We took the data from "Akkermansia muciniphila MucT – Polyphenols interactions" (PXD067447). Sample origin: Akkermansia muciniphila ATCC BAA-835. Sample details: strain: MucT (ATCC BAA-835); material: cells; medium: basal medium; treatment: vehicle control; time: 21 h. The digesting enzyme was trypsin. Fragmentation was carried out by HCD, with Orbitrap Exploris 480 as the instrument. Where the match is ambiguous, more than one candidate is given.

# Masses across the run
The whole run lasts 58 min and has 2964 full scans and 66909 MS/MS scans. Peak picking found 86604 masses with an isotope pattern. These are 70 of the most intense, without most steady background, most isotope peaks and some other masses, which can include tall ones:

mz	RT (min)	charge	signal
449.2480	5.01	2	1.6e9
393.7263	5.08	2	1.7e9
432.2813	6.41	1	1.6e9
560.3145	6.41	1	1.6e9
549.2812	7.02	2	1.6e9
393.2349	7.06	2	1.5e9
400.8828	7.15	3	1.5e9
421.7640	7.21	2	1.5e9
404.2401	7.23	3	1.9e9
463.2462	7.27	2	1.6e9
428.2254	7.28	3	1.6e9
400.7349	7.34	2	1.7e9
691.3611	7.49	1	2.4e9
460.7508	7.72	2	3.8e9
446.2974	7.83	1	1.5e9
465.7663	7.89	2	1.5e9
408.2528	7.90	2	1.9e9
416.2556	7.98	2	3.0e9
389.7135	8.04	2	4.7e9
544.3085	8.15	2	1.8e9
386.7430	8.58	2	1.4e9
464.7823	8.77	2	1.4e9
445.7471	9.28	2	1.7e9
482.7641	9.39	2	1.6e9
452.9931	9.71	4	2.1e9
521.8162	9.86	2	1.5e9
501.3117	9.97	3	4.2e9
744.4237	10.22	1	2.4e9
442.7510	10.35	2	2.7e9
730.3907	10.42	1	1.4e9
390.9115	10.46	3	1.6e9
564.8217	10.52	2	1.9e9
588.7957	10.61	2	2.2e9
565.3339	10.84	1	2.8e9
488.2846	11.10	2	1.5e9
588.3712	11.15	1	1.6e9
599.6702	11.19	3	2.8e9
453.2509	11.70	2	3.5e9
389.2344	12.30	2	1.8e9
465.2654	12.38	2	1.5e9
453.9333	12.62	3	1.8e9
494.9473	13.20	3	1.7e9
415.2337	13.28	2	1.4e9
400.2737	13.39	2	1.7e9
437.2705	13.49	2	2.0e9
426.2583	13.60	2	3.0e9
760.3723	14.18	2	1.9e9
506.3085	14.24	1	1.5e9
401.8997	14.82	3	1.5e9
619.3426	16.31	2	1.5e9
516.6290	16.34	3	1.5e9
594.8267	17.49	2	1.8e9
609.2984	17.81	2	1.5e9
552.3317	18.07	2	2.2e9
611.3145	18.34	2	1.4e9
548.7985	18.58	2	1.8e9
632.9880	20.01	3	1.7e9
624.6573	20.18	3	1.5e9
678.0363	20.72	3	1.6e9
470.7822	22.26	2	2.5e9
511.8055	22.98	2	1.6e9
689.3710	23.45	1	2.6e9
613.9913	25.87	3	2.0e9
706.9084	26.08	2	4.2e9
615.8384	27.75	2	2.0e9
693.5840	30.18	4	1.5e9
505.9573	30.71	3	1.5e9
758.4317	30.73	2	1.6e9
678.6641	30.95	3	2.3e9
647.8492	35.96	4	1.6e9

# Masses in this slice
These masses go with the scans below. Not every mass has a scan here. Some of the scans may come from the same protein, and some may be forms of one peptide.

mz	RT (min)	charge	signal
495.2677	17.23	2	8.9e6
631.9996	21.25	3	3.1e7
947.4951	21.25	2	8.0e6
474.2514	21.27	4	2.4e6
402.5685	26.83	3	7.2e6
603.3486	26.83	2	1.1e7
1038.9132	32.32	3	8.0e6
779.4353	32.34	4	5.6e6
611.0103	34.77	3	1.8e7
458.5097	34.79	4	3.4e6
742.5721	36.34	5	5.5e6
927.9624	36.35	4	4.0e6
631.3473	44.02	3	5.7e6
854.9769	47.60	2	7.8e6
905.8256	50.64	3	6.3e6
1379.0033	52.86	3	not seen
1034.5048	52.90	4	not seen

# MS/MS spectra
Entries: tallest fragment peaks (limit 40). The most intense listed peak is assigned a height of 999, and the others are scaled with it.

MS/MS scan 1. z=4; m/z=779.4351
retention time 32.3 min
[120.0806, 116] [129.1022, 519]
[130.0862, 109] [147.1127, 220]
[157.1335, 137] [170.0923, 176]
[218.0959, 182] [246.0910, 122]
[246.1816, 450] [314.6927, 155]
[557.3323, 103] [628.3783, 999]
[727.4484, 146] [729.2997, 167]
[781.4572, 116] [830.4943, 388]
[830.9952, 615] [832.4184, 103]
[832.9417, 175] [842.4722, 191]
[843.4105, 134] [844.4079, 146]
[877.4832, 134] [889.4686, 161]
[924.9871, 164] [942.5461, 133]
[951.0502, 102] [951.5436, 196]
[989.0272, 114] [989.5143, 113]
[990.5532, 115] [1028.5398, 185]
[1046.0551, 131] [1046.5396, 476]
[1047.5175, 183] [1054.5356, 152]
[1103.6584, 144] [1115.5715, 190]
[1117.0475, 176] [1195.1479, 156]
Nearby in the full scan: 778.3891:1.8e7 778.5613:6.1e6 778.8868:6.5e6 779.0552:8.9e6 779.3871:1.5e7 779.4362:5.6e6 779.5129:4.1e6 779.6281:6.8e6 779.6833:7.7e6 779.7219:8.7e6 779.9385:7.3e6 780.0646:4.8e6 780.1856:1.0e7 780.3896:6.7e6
What each peak is: 314.69 = y6++; 628.38 = y6; 727.45 = y7; 830.49 = b14++; 831.00 = b14++ isotope; 842.47 = y8; 877.48 = b7; 951.05 = b17++; 951.54 = b17++ isotope; 1028.54 = y10; 1103.66 = b9; 1115.57 = y11
Proposed peptides:
1. IEDRHLILLKDTLVPGSVSGEDVPLTAAR - highly likely
Protein: 4-hydroxy-3-methylbut-2-en-1-yl diphosphate synthase (flavodoxin) (ispG, B2UKT9)

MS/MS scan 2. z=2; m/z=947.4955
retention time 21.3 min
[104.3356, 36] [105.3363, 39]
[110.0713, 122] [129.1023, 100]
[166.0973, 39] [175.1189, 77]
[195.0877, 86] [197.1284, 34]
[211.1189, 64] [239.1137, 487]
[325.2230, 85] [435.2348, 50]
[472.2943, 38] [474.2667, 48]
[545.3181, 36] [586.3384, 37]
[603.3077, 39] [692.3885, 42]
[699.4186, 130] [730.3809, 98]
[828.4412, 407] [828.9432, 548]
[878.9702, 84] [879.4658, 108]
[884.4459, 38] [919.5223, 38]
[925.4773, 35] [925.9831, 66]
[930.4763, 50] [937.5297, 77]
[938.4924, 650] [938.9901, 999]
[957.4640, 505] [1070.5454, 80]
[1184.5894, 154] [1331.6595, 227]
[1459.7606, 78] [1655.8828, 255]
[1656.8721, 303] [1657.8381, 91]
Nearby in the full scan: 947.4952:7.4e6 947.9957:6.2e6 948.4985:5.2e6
What each peak is: 110.07 = Imm-H; 175.12 = y1; 197.13 = int. PV; 211.12 = a2; 239.11 = b2; 325.22 = int. PVK; 435.23 = b4; 472.29 = int. PVKF; 474.27 = y4; 545.32 = b5-H2O; 586.34 = int. PVKFN; 603.31 = y5; 692.39 = b6-H2O; 699.42 = int. PVKFNI; 730.38 = y12++; 828.44 = y14++; 828.94 = y14++ isotope; 878.97 = y15++; 879.47 = y15++ isotope; 919.52 = b8-H2O; 937.53 = b8; 938.49 = precursor-H2O++; 938.99 = precursor-NH3++; 957.46 = y8; 1070.55 = y9; 1184.59 = y10; 1331.66 = y11; 1459.76 = y12; 1655.88 = y14; 1656.87 = y14 isotope
Proposed peptides:
1. HTPVKFNIPQEEAVER - almost certain
Protein: 4-hydroxy-3-methylbut-2-en-1-yl diphosphate synthase (flavodoxin) (ispG, B2UKT9)

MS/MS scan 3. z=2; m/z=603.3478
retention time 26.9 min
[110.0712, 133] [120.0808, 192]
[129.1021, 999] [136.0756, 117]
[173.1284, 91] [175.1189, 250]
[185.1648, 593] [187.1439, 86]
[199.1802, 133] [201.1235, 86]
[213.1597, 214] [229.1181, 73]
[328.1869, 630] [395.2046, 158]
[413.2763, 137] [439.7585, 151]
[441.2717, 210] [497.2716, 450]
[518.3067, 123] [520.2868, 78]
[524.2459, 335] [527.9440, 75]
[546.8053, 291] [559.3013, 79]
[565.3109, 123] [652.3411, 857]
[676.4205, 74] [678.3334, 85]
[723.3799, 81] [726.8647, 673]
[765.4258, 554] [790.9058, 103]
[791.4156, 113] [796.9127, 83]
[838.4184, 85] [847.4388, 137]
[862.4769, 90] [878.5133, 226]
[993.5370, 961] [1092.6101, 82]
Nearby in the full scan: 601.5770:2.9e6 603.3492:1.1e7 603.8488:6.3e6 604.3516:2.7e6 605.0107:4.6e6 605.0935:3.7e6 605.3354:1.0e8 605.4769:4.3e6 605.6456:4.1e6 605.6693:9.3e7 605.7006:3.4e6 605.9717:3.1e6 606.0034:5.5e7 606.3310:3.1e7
What each peak is: 136.08 = Imm-Y; 175.12 = y1; 185.16 = a2; 201.12 = int. DL-CO; 213.16 = b2; 229.12 = int. DL; 328.19 = b3; 395.20 = y3; 413.28 = a4; 439.76 = y7++; 441.27 = b4; 497.27 = y8++; 524.25 = y4; 546.81 = y9++; 652.34 = y5; 765.43 = y6; 878.51 = y7; 993.54 = y8; 1092.61 = y9
Proposed peptides:
1. LVDLIKEYGR - almost certain
Protein: 4-hydroxy-3-methylbut-2-en-1-yl diphosphate synthase (flavodoxin) (ispG, B2UKT9)

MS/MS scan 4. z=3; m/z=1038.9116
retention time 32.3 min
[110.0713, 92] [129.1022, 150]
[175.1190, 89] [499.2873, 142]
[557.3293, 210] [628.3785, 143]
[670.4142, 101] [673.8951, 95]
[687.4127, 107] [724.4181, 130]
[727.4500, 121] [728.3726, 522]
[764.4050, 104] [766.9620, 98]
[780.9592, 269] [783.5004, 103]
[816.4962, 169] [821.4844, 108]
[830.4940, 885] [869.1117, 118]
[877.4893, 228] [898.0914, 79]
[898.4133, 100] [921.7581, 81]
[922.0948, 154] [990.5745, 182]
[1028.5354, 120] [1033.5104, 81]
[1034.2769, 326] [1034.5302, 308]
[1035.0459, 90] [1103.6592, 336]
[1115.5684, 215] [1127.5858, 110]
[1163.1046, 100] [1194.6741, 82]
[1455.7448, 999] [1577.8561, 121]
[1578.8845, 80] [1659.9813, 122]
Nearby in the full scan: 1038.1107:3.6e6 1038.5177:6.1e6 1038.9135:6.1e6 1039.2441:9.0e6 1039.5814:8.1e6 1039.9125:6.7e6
The same neutral mass as scan 1, in a different charge state and at about the same time. Shared peaks include scan 1's b7, b9, b14++, y6, y7, y10 and y11.
What each peak is: 110.07 = Imm-H; 175.12 = y1; 628.38 = y6; 673.90 = b11++; 724.42 = b12++; 727.45 = y7; 728.37 = y15++; 764.41 = b6; 780.96 = b13++; 821.48 = b14-H2O++; 830.49 = b14++; 877.49 = b7; 990.57 = b8; 1028.54 = y10; 1103.66 = b9; 1115.57 = y11; 1455.74 = y15; 1659.98 = b14
Proposed peptides:
1. IEDRHLILLKDTLVPGSVSGEDVPLTAAR - highly likely
Protein: 4-hydroxy-3-methylbut-2-en-1-yl diphosphate synthase (flavodoxin) (ispG, B2UKT9)

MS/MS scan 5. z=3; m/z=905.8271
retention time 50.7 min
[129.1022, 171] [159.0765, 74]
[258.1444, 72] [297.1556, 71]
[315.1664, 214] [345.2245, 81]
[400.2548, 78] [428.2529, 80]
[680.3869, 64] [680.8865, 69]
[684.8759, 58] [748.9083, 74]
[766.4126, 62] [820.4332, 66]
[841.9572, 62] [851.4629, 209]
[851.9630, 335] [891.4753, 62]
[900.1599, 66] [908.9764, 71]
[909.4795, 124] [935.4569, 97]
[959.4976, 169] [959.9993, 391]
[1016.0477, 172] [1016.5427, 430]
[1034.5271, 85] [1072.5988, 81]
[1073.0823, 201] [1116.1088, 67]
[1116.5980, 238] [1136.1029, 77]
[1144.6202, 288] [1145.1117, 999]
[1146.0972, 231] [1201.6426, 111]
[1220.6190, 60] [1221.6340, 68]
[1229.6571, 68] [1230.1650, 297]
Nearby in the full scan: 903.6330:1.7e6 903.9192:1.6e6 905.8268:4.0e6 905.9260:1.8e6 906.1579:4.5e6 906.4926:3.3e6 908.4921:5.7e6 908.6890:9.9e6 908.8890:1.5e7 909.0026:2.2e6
What each peak is: 159.08 = b2; 258.14 = b3; 297.16 = b4-H2O; 315.17 = b4; 345.22 = y3; 400.25 = a5; 428.25 = b5; 680.39 = y12++; 680.89 = y12++ isotope; 766.41 = y14++; 851.46 = y16++; 851.96 = y16++ isotope; 900.16 = precursor-NH3+++; 908.98 = y17++; 909.48 = y17++ isotope; 959.50 = y18++; 1016.05 = y19++; 1072.60 = y20++; 1116.11 = y21++; 1136.10 = y22-NH3++; 1144.62 = y22++; 1221.63 = b25++; 1229.66 = y24++
Proposed peptides:
1. SAVGIGSLLTDGIGDTLRVSLTEDAVR - almost certain
Protein: 4-hydroxy-3-methylbut-2-en-1-yl diphosphate synthase (flavodoxin) (ispG, B2UKT9)

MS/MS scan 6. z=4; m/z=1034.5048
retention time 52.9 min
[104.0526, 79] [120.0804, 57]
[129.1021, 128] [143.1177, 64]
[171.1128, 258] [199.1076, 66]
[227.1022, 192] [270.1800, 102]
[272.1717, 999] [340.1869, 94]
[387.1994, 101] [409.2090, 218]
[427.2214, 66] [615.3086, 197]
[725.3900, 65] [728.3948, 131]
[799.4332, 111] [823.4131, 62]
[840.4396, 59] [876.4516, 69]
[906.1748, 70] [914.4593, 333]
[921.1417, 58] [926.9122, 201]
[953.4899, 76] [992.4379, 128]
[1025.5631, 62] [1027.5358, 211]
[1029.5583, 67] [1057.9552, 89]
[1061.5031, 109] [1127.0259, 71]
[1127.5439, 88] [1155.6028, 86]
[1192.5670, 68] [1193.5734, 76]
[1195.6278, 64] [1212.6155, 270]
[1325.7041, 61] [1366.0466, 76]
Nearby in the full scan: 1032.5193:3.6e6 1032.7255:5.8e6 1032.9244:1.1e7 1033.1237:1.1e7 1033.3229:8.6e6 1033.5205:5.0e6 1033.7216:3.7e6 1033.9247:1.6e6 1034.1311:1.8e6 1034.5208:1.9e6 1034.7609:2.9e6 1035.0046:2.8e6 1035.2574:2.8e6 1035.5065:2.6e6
What each peak is: 104.05 = Imm-M; 120.08 = Imm-F; 143.12 = a2; 171.11 = b2; 199.11 = int. PE-CO; 227.10 = int. PE; 270.18 = b3; 272.17 = y2; 340.19 = int. PEL; 387.20 = y3; 427.22 = int. PELS; 615.31 = y5; 728.39 = y6; 799.43 = y7; 876.45 = y16++; 914.46 = y8; 1027.54 = y9; 1061.50 = b20++; 1127.03 = b21++; 1155.60 = y10; 1212.62 = y11; 1325.70 = y12
Proposed peptides:
1. VAVPDAGFYALQTEREAMGDMMPELSLGQLDAIEVDPR - highly likely
Protein: 4-hydroxy-3-methylbut-2-en-1-yl diphosphate synthase (flavodoxin) (ispG, B2UKT9)

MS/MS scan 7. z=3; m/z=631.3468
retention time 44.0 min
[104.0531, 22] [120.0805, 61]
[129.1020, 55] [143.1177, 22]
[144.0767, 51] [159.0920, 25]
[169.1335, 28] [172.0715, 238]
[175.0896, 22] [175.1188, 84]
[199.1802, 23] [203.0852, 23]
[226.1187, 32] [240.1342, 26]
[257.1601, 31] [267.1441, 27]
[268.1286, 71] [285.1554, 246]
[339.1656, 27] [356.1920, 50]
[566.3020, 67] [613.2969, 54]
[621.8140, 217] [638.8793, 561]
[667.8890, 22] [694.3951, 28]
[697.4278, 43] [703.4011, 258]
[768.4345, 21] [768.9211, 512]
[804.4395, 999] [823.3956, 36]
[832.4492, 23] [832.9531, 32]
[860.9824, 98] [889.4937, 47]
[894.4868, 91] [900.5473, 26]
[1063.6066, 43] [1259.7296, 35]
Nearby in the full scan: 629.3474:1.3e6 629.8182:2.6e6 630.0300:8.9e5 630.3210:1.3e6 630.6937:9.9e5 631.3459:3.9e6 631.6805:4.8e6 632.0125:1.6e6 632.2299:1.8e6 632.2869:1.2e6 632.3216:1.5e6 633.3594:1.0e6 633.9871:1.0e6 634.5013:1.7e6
What each peak is: 104.05 = Imm-M; 120.08 = Imm-F; 144.08 = a2; 172.07 = b2; 175.09 = int. AM-CO; 175.12 = y1; 203.09 = int. AM; 257.16 = a3; 267.14 = b3-H2O; 268.13 = b3-NH3; 285.16 = b3; 339.17 = b4-NH3; 356.19 = b4; 638.88 = y11++; 694.40 = y12-H2O++; 703.40 = y12++; 768.92 = y13++; 804.44 = y14++; 860.98 = y15++; 889.49 = y16++; 900.55 = y8-NH3; 1063.61 = y9-NH3; 1259.73 = y11-NH3
Proposed peptides:
1. NGLAMEPVYAFRLLAAR - highly likely
Protein: 4-hydroxy-3-methylbut-2-en-1-yl diphosphate synthase (flavodoxin) (ispG, B2UKT9)

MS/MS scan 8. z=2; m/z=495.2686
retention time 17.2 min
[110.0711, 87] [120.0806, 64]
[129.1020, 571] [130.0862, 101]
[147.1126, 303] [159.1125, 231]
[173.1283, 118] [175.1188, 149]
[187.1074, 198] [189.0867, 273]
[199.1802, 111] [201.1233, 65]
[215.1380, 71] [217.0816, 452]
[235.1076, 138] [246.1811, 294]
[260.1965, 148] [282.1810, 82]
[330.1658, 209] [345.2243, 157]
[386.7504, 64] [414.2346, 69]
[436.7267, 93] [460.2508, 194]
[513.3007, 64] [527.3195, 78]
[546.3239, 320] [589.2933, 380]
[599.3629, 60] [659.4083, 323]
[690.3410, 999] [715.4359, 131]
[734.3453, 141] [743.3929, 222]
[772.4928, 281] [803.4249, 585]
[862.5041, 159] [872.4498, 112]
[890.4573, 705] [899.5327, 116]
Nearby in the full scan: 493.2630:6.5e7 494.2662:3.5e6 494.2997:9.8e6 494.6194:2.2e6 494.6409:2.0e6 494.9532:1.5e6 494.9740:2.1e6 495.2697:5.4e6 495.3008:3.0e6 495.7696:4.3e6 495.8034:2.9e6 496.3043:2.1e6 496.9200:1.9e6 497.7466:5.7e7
What each peak is: 159.11 = a2; 173.13 = int. SL-CO; 175.12 = y1; 187.11 = b2; 201.12 = int. SL; 215.14 = int. LT; 282.18 = b3-H2O; 345.22 = y3; 436.73 = y8-H2O++; 460.25 = y4; 589.29 = y5; 690.34 = y6; 803.42 = y7; 872.45 = y8-H2O; 890.46 = y8
Proposed peptides:
1. VSLTEDAVR - almost certain
Protein: 4-hydroxy-3-methylbut-2-en-1-yl diphosphate synthase (flavodoxin) (ispG, B2UKT9)

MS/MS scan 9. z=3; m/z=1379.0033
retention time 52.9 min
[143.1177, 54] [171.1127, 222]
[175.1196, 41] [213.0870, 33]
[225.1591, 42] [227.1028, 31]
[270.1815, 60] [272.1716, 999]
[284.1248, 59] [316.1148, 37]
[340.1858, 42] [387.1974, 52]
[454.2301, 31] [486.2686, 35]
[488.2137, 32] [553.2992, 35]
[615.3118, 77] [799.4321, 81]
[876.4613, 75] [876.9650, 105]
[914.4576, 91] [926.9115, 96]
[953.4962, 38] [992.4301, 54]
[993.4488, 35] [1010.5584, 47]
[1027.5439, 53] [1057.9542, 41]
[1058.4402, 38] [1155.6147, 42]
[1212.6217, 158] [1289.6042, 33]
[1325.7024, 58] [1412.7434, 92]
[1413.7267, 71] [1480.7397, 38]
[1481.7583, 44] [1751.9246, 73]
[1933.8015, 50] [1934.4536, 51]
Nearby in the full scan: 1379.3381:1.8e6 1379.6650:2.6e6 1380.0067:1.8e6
Same neutral mass as scan 6, in a different charge state and at about the same time. Recurring here: that scan's y5, y7, y8, y9, y10, y11, y12 and y16++.
What each peak is: 143.12 = a2; 171.11 = b2; 175.12 = y1; 213.09 = int. PD; 227.10 = int. PE; 270.18 = b3; 272.17 = y2; 284.12 = int. PDA; 340.19 = int. PEL; 387.20 = y3; 486.27 = y4; 488.21 = int. PDAGF; 553.30 = b6; 615.31 = y5; 799.43 = y7; 876.46 = y16++; 876.97 = y16++ isotope; 914.46 = y8; 1027.54 = y9; 1155.61 = y10; 1212.62 = y11; 1325.70 = y12; 1412.74 = y13; 1751.92 = y16
Proposed peptides:
1. VAVPDAGFYALQTEREAMGDMMPELSLGQLDAIEVDPR - highly likely
Protein: 4-hydroxy-3-methylbut-2-en-1-yl diphosphate synthase (flavodoxin) (ispG, B2UKT9)

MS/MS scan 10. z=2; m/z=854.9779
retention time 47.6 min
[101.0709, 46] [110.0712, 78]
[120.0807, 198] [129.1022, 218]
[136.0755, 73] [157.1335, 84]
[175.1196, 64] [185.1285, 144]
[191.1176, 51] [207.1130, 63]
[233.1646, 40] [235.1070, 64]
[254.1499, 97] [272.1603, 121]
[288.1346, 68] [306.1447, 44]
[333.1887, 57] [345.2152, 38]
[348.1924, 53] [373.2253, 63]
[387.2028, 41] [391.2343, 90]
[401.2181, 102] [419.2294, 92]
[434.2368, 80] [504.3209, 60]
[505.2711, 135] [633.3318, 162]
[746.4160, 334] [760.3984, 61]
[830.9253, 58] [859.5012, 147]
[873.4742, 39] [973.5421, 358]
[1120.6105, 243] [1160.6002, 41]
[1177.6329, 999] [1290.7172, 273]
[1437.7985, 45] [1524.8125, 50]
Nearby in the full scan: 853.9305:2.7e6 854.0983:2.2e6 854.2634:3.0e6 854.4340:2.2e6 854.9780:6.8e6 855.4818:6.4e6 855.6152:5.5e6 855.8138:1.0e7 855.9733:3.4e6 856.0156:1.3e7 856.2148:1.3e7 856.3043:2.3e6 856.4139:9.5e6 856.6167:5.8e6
What each peak is: 101.07 = Imm-Q; 120.08 = Imm-F; 157.13 = a2; 175.12 = y1; 185.13 = b2; 207.11 = int. SF-CO; 235.11 = int. SF; 254.15 = b3-H2O; 272.16 = b3; 288.13 = int. ASF-H2O; 306.14 = int. ASF; 333.19 = y3; 348.19 = int. SFL; 391.23 = a4; 401.22 = b4-H2O; 419.23 = b4; 434.24 = y4; 505.27 = y5; 633.33 = y6; 746.42 = y7; 859.50 = y8; 973.54 = y9; 1120.61 = y10; 1160.60 = y11-NH3; 1177.63 = y11; 1290.72 = y12; 1437.80 = y13; 1524.81 = y14
Proposed peptides:
1. LASFLGFNILQATGTR - almost certain
Protein: 4-hydroxy-3-methylbut-2-en-1-yl diphosphate synthase (flavodoxin) (ispG, B2UKT9)

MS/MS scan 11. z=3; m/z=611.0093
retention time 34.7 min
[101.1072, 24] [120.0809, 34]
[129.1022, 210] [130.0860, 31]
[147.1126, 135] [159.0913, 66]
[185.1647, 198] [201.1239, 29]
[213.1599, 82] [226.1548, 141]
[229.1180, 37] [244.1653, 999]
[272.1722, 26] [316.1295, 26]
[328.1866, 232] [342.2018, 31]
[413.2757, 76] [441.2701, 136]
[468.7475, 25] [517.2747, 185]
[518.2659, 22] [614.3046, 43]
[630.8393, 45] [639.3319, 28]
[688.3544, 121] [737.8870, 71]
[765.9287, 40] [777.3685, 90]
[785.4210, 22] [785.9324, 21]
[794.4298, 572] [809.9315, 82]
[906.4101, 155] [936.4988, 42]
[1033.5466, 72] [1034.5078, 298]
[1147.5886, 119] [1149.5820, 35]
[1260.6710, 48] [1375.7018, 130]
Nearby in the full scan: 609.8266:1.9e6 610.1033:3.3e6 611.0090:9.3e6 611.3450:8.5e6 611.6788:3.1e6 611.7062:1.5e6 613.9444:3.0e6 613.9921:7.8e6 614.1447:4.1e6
Compared with scan 3, the neutral mass is about 625.33 Da heavier. Shared peaks include scan 3's b2, b3 and b4. Shifted by that mass, divided by the ion's charge: scan 3's y8++ to 809.93 (y13++ here).
What each peak is: 101.11 = Imm-K; 129.10 = y1-H2O; 130.09 = y1-NH3; 147.11 = y1; 159.09 = Imm-W; 185.16 = a2; 201.12 = int. DL-CO; 213.16 = b2; 226.15 = y2-H2O; 229.12 = int. DL; 244.17 = y2; 328.19 = b3; 342.20 = int. DLI; 413.28 = a4; 441.27 = b4; 639.33 = y10++; 785.42 = b13-H2O++; 794.43 = b13++; 809.93 = y13++
Proposed peptides:
1. LVDLIKEYGRWVDPK - almost certain
Protein: 4-hydroxy-3-methylbut-2-en-1-yl diphosphate synthase (flavodoxin) (ispG, B2UKT9)

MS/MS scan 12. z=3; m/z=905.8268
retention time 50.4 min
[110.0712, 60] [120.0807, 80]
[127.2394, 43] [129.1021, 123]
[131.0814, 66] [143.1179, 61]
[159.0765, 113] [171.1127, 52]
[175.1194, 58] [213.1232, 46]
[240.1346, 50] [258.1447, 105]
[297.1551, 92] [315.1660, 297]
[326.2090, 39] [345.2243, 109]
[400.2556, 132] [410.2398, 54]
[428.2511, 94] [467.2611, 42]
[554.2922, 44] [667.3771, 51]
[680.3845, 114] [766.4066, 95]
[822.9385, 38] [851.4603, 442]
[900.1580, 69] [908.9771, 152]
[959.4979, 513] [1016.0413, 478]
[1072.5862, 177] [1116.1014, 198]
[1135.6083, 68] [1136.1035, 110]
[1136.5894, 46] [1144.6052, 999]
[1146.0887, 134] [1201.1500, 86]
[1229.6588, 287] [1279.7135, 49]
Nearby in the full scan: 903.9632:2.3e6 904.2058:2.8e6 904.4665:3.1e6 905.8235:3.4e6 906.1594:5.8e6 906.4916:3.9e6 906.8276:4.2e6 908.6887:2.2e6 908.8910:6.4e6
Same precursor as scan 5 and at about the same time. Shared peaks include scan 5's y16++, y17++, y18++, y19++, y20++, y21++, y22++ and y24++.
What each peak is: 131.08 = a2; 143.12 = int. AV-CO; 159.08 = b2; 171.11 = int. AV; 175.12 = y1; 240.13 = b3-H2O; 258.14 = b3; 297.16 = b4-H2O; 315.17 = b4; 345.22 = y3; 400.26 = a5; 410.24 = b5-H2O; 428.25 = b5; 467.26 = b6-H2O; 554.29 = b7-H2O; 667.38 = b8-H2O; 680.38 = y12++; 766.41 = y14++; 851.46 = y16++; 908.98 = y17++; 959.50 = y18++; 1016.04 = y19++; 1072.59 = y20++; 1116.10 = y21++; 1135.61 = y22-H2O++; 1136.10 = y22-NH3++; 1144.61 = y22++; 1201.15 = y23++; 1229.66 = y24++
Proposed peptides:
1. SAVGIGSLLTDGIGDTLRVSLTEDAVR - almost certain
Protein: 4-hydroxy-3-methylbut-2-en-1-yl diphosphate synthase (flavodoxin) (ispG, B2UKT9)

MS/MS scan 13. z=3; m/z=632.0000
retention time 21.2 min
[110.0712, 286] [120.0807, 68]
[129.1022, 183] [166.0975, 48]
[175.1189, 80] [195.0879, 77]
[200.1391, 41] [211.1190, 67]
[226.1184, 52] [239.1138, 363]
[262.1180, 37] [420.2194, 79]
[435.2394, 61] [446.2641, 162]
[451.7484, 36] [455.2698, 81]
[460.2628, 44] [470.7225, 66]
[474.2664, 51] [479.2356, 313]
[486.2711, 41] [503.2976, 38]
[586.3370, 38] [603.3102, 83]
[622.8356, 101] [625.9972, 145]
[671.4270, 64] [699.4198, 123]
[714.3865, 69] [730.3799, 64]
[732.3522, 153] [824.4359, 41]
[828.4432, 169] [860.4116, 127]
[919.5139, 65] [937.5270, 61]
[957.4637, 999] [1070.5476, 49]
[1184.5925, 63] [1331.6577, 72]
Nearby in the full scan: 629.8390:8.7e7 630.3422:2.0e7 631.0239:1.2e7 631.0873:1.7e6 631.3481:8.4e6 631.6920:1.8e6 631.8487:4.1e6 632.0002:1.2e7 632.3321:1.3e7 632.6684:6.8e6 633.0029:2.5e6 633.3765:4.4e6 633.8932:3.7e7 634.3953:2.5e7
Same neutral mass as scan 2, at another charge and at about the same time. Recurring here: that scan's y4, y5, y8, y9, y10, y11, y12++ and y14++.
What each peak is: 110.07 = Imm-H; 120.08 = Imm-F; 175.12 = y1; 211.12 = a2; 226.12 = int. PQ; 239.11 = b2; 262.12 = int. FN; 435.24 = b4; 460.26 = b8-H2O++; 470.72 = y8-NH3++; 474.27 = y4; 479.24 = y8++; 503.30 = int. KFNI; 586.34 = int. PVKFN; 603.31 = y5; 626.00 = precursor-H2O+++; 699.42 = int. PVKFNI; 730.38 = y12++; 732.35 = y6; 824.44 = b7; 828.44 = y14++; 860.41 = y7; 919.51 = b8-H2O; 937.53 = b8; 957.46 = y8; 1070.55 = y9; 1184.59 = y10; 1331.66 = y11
Proposed peptides:
1. HTPVKFNIPQEEAVER - almost certain
Protein: 4-hydroxy-3-methylbut-2-en-1-yl diphosphate synthase (flavodoxin) (ispG, B2UKT9)

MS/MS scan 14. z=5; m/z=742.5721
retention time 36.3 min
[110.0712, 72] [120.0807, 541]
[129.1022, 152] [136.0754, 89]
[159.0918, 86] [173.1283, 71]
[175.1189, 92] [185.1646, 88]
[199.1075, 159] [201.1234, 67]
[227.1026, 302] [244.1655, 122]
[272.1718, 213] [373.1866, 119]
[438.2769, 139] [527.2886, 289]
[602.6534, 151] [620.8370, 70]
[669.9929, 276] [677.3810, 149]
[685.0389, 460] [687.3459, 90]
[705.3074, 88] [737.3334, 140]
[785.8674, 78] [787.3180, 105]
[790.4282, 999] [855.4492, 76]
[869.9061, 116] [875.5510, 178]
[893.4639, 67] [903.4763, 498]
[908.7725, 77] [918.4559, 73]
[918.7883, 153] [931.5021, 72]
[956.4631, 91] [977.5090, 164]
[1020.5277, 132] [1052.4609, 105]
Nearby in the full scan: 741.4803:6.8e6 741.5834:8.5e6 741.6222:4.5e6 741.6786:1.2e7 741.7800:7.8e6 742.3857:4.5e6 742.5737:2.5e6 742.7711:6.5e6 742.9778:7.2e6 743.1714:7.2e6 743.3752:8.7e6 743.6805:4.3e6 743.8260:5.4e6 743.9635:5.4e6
What each peak is: 120.08 = Imm-F; 136.08 = Imm-Y; 173.13 = a2; 175.12 = y1; 199.11 = int. PE-CO; 201.12 = b2; 227.10 = int. PE; 373.19 = int. PFQ; 438.28 = y7++; 527.29 = y13+++; 602.65 = y15+++; 620.84 = y10++; 677.38 = y11++; 687.35 = b6; 705.31 = int. PELSYD; 737.33 = b13++; 785.87 = b14++; 790.43 = y13++; 869.91 = b16-H2O++; 875.55 = y7; 903.48 = y15++; 1020.53 = y17++
Proposed peptides:
1. LSNPFQPSERSDDPVSFPEPELSYDPLKFSKR - highly likely
Protein: 4-hydroxy-3-methylbut-2-en-1-yl diphosphate synthase (flavodoxin) (ispG, B2UKT9)

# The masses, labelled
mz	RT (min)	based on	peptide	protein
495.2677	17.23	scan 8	VSLTEDAVR	ispG
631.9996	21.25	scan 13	HTPVKFNIPQEEAVER	ispG
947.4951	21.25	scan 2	HTPVKFNIPQEEAVER	ispG
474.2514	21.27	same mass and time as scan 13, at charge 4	HTPVKFNIPQEEAVER	ispG
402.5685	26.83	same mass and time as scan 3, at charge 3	LVDLIKEYGR	ispG
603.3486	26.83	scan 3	LVDLIKEYGR	ispG
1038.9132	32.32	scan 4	IEDRHLILLKDTLVPGSVSGEDVPLTAAR	ispG
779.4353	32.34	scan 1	IEDRHLILLKDTLVPGSVSGEDVPLTAAR	ispG
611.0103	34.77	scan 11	LVDLIKEYGRWVDPK	ispG
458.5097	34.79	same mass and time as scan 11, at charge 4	LVDLIKEYGRWVDPK	ispG
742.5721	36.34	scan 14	LSNPFQPSERSDDPVSFPEPELSYDPLKFSKR	ispG
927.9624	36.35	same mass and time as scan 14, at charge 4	LSNPFQPSERSDDPVSFPEPELSYDPLKFSKR	ispG
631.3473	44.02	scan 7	NGLAMEPVYAFRLLAAR	ispG
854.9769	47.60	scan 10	LASFLGFNILQATGTR	ispG
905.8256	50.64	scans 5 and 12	SAVGIGSLLTDGIGDTLRVSLTEDAVR	ispG
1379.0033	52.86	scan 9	VAVPDAGFYALQTEREAMGDMMPELSLGQLDAIEVDPR	ispG
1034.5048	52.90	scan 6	VAVPDAGFYALQTEREAMGDMMPELSLGQLDAIEVDPR	ispG

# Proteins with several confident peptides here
- Scans 1, 2, 3, 4, 5, 6, 7, 8, 9, 10, 11, 12, 13 and 14: 10 peptides of 4-hydroxy-3-methylbut-2-en-1-yl diphosphate synthase (flavodoxin) (ispG, B2UKT9). These scans cover residues 256-282, 290-321, 341-378, 399-444, 468-483 and 555-585 of its 585 residues.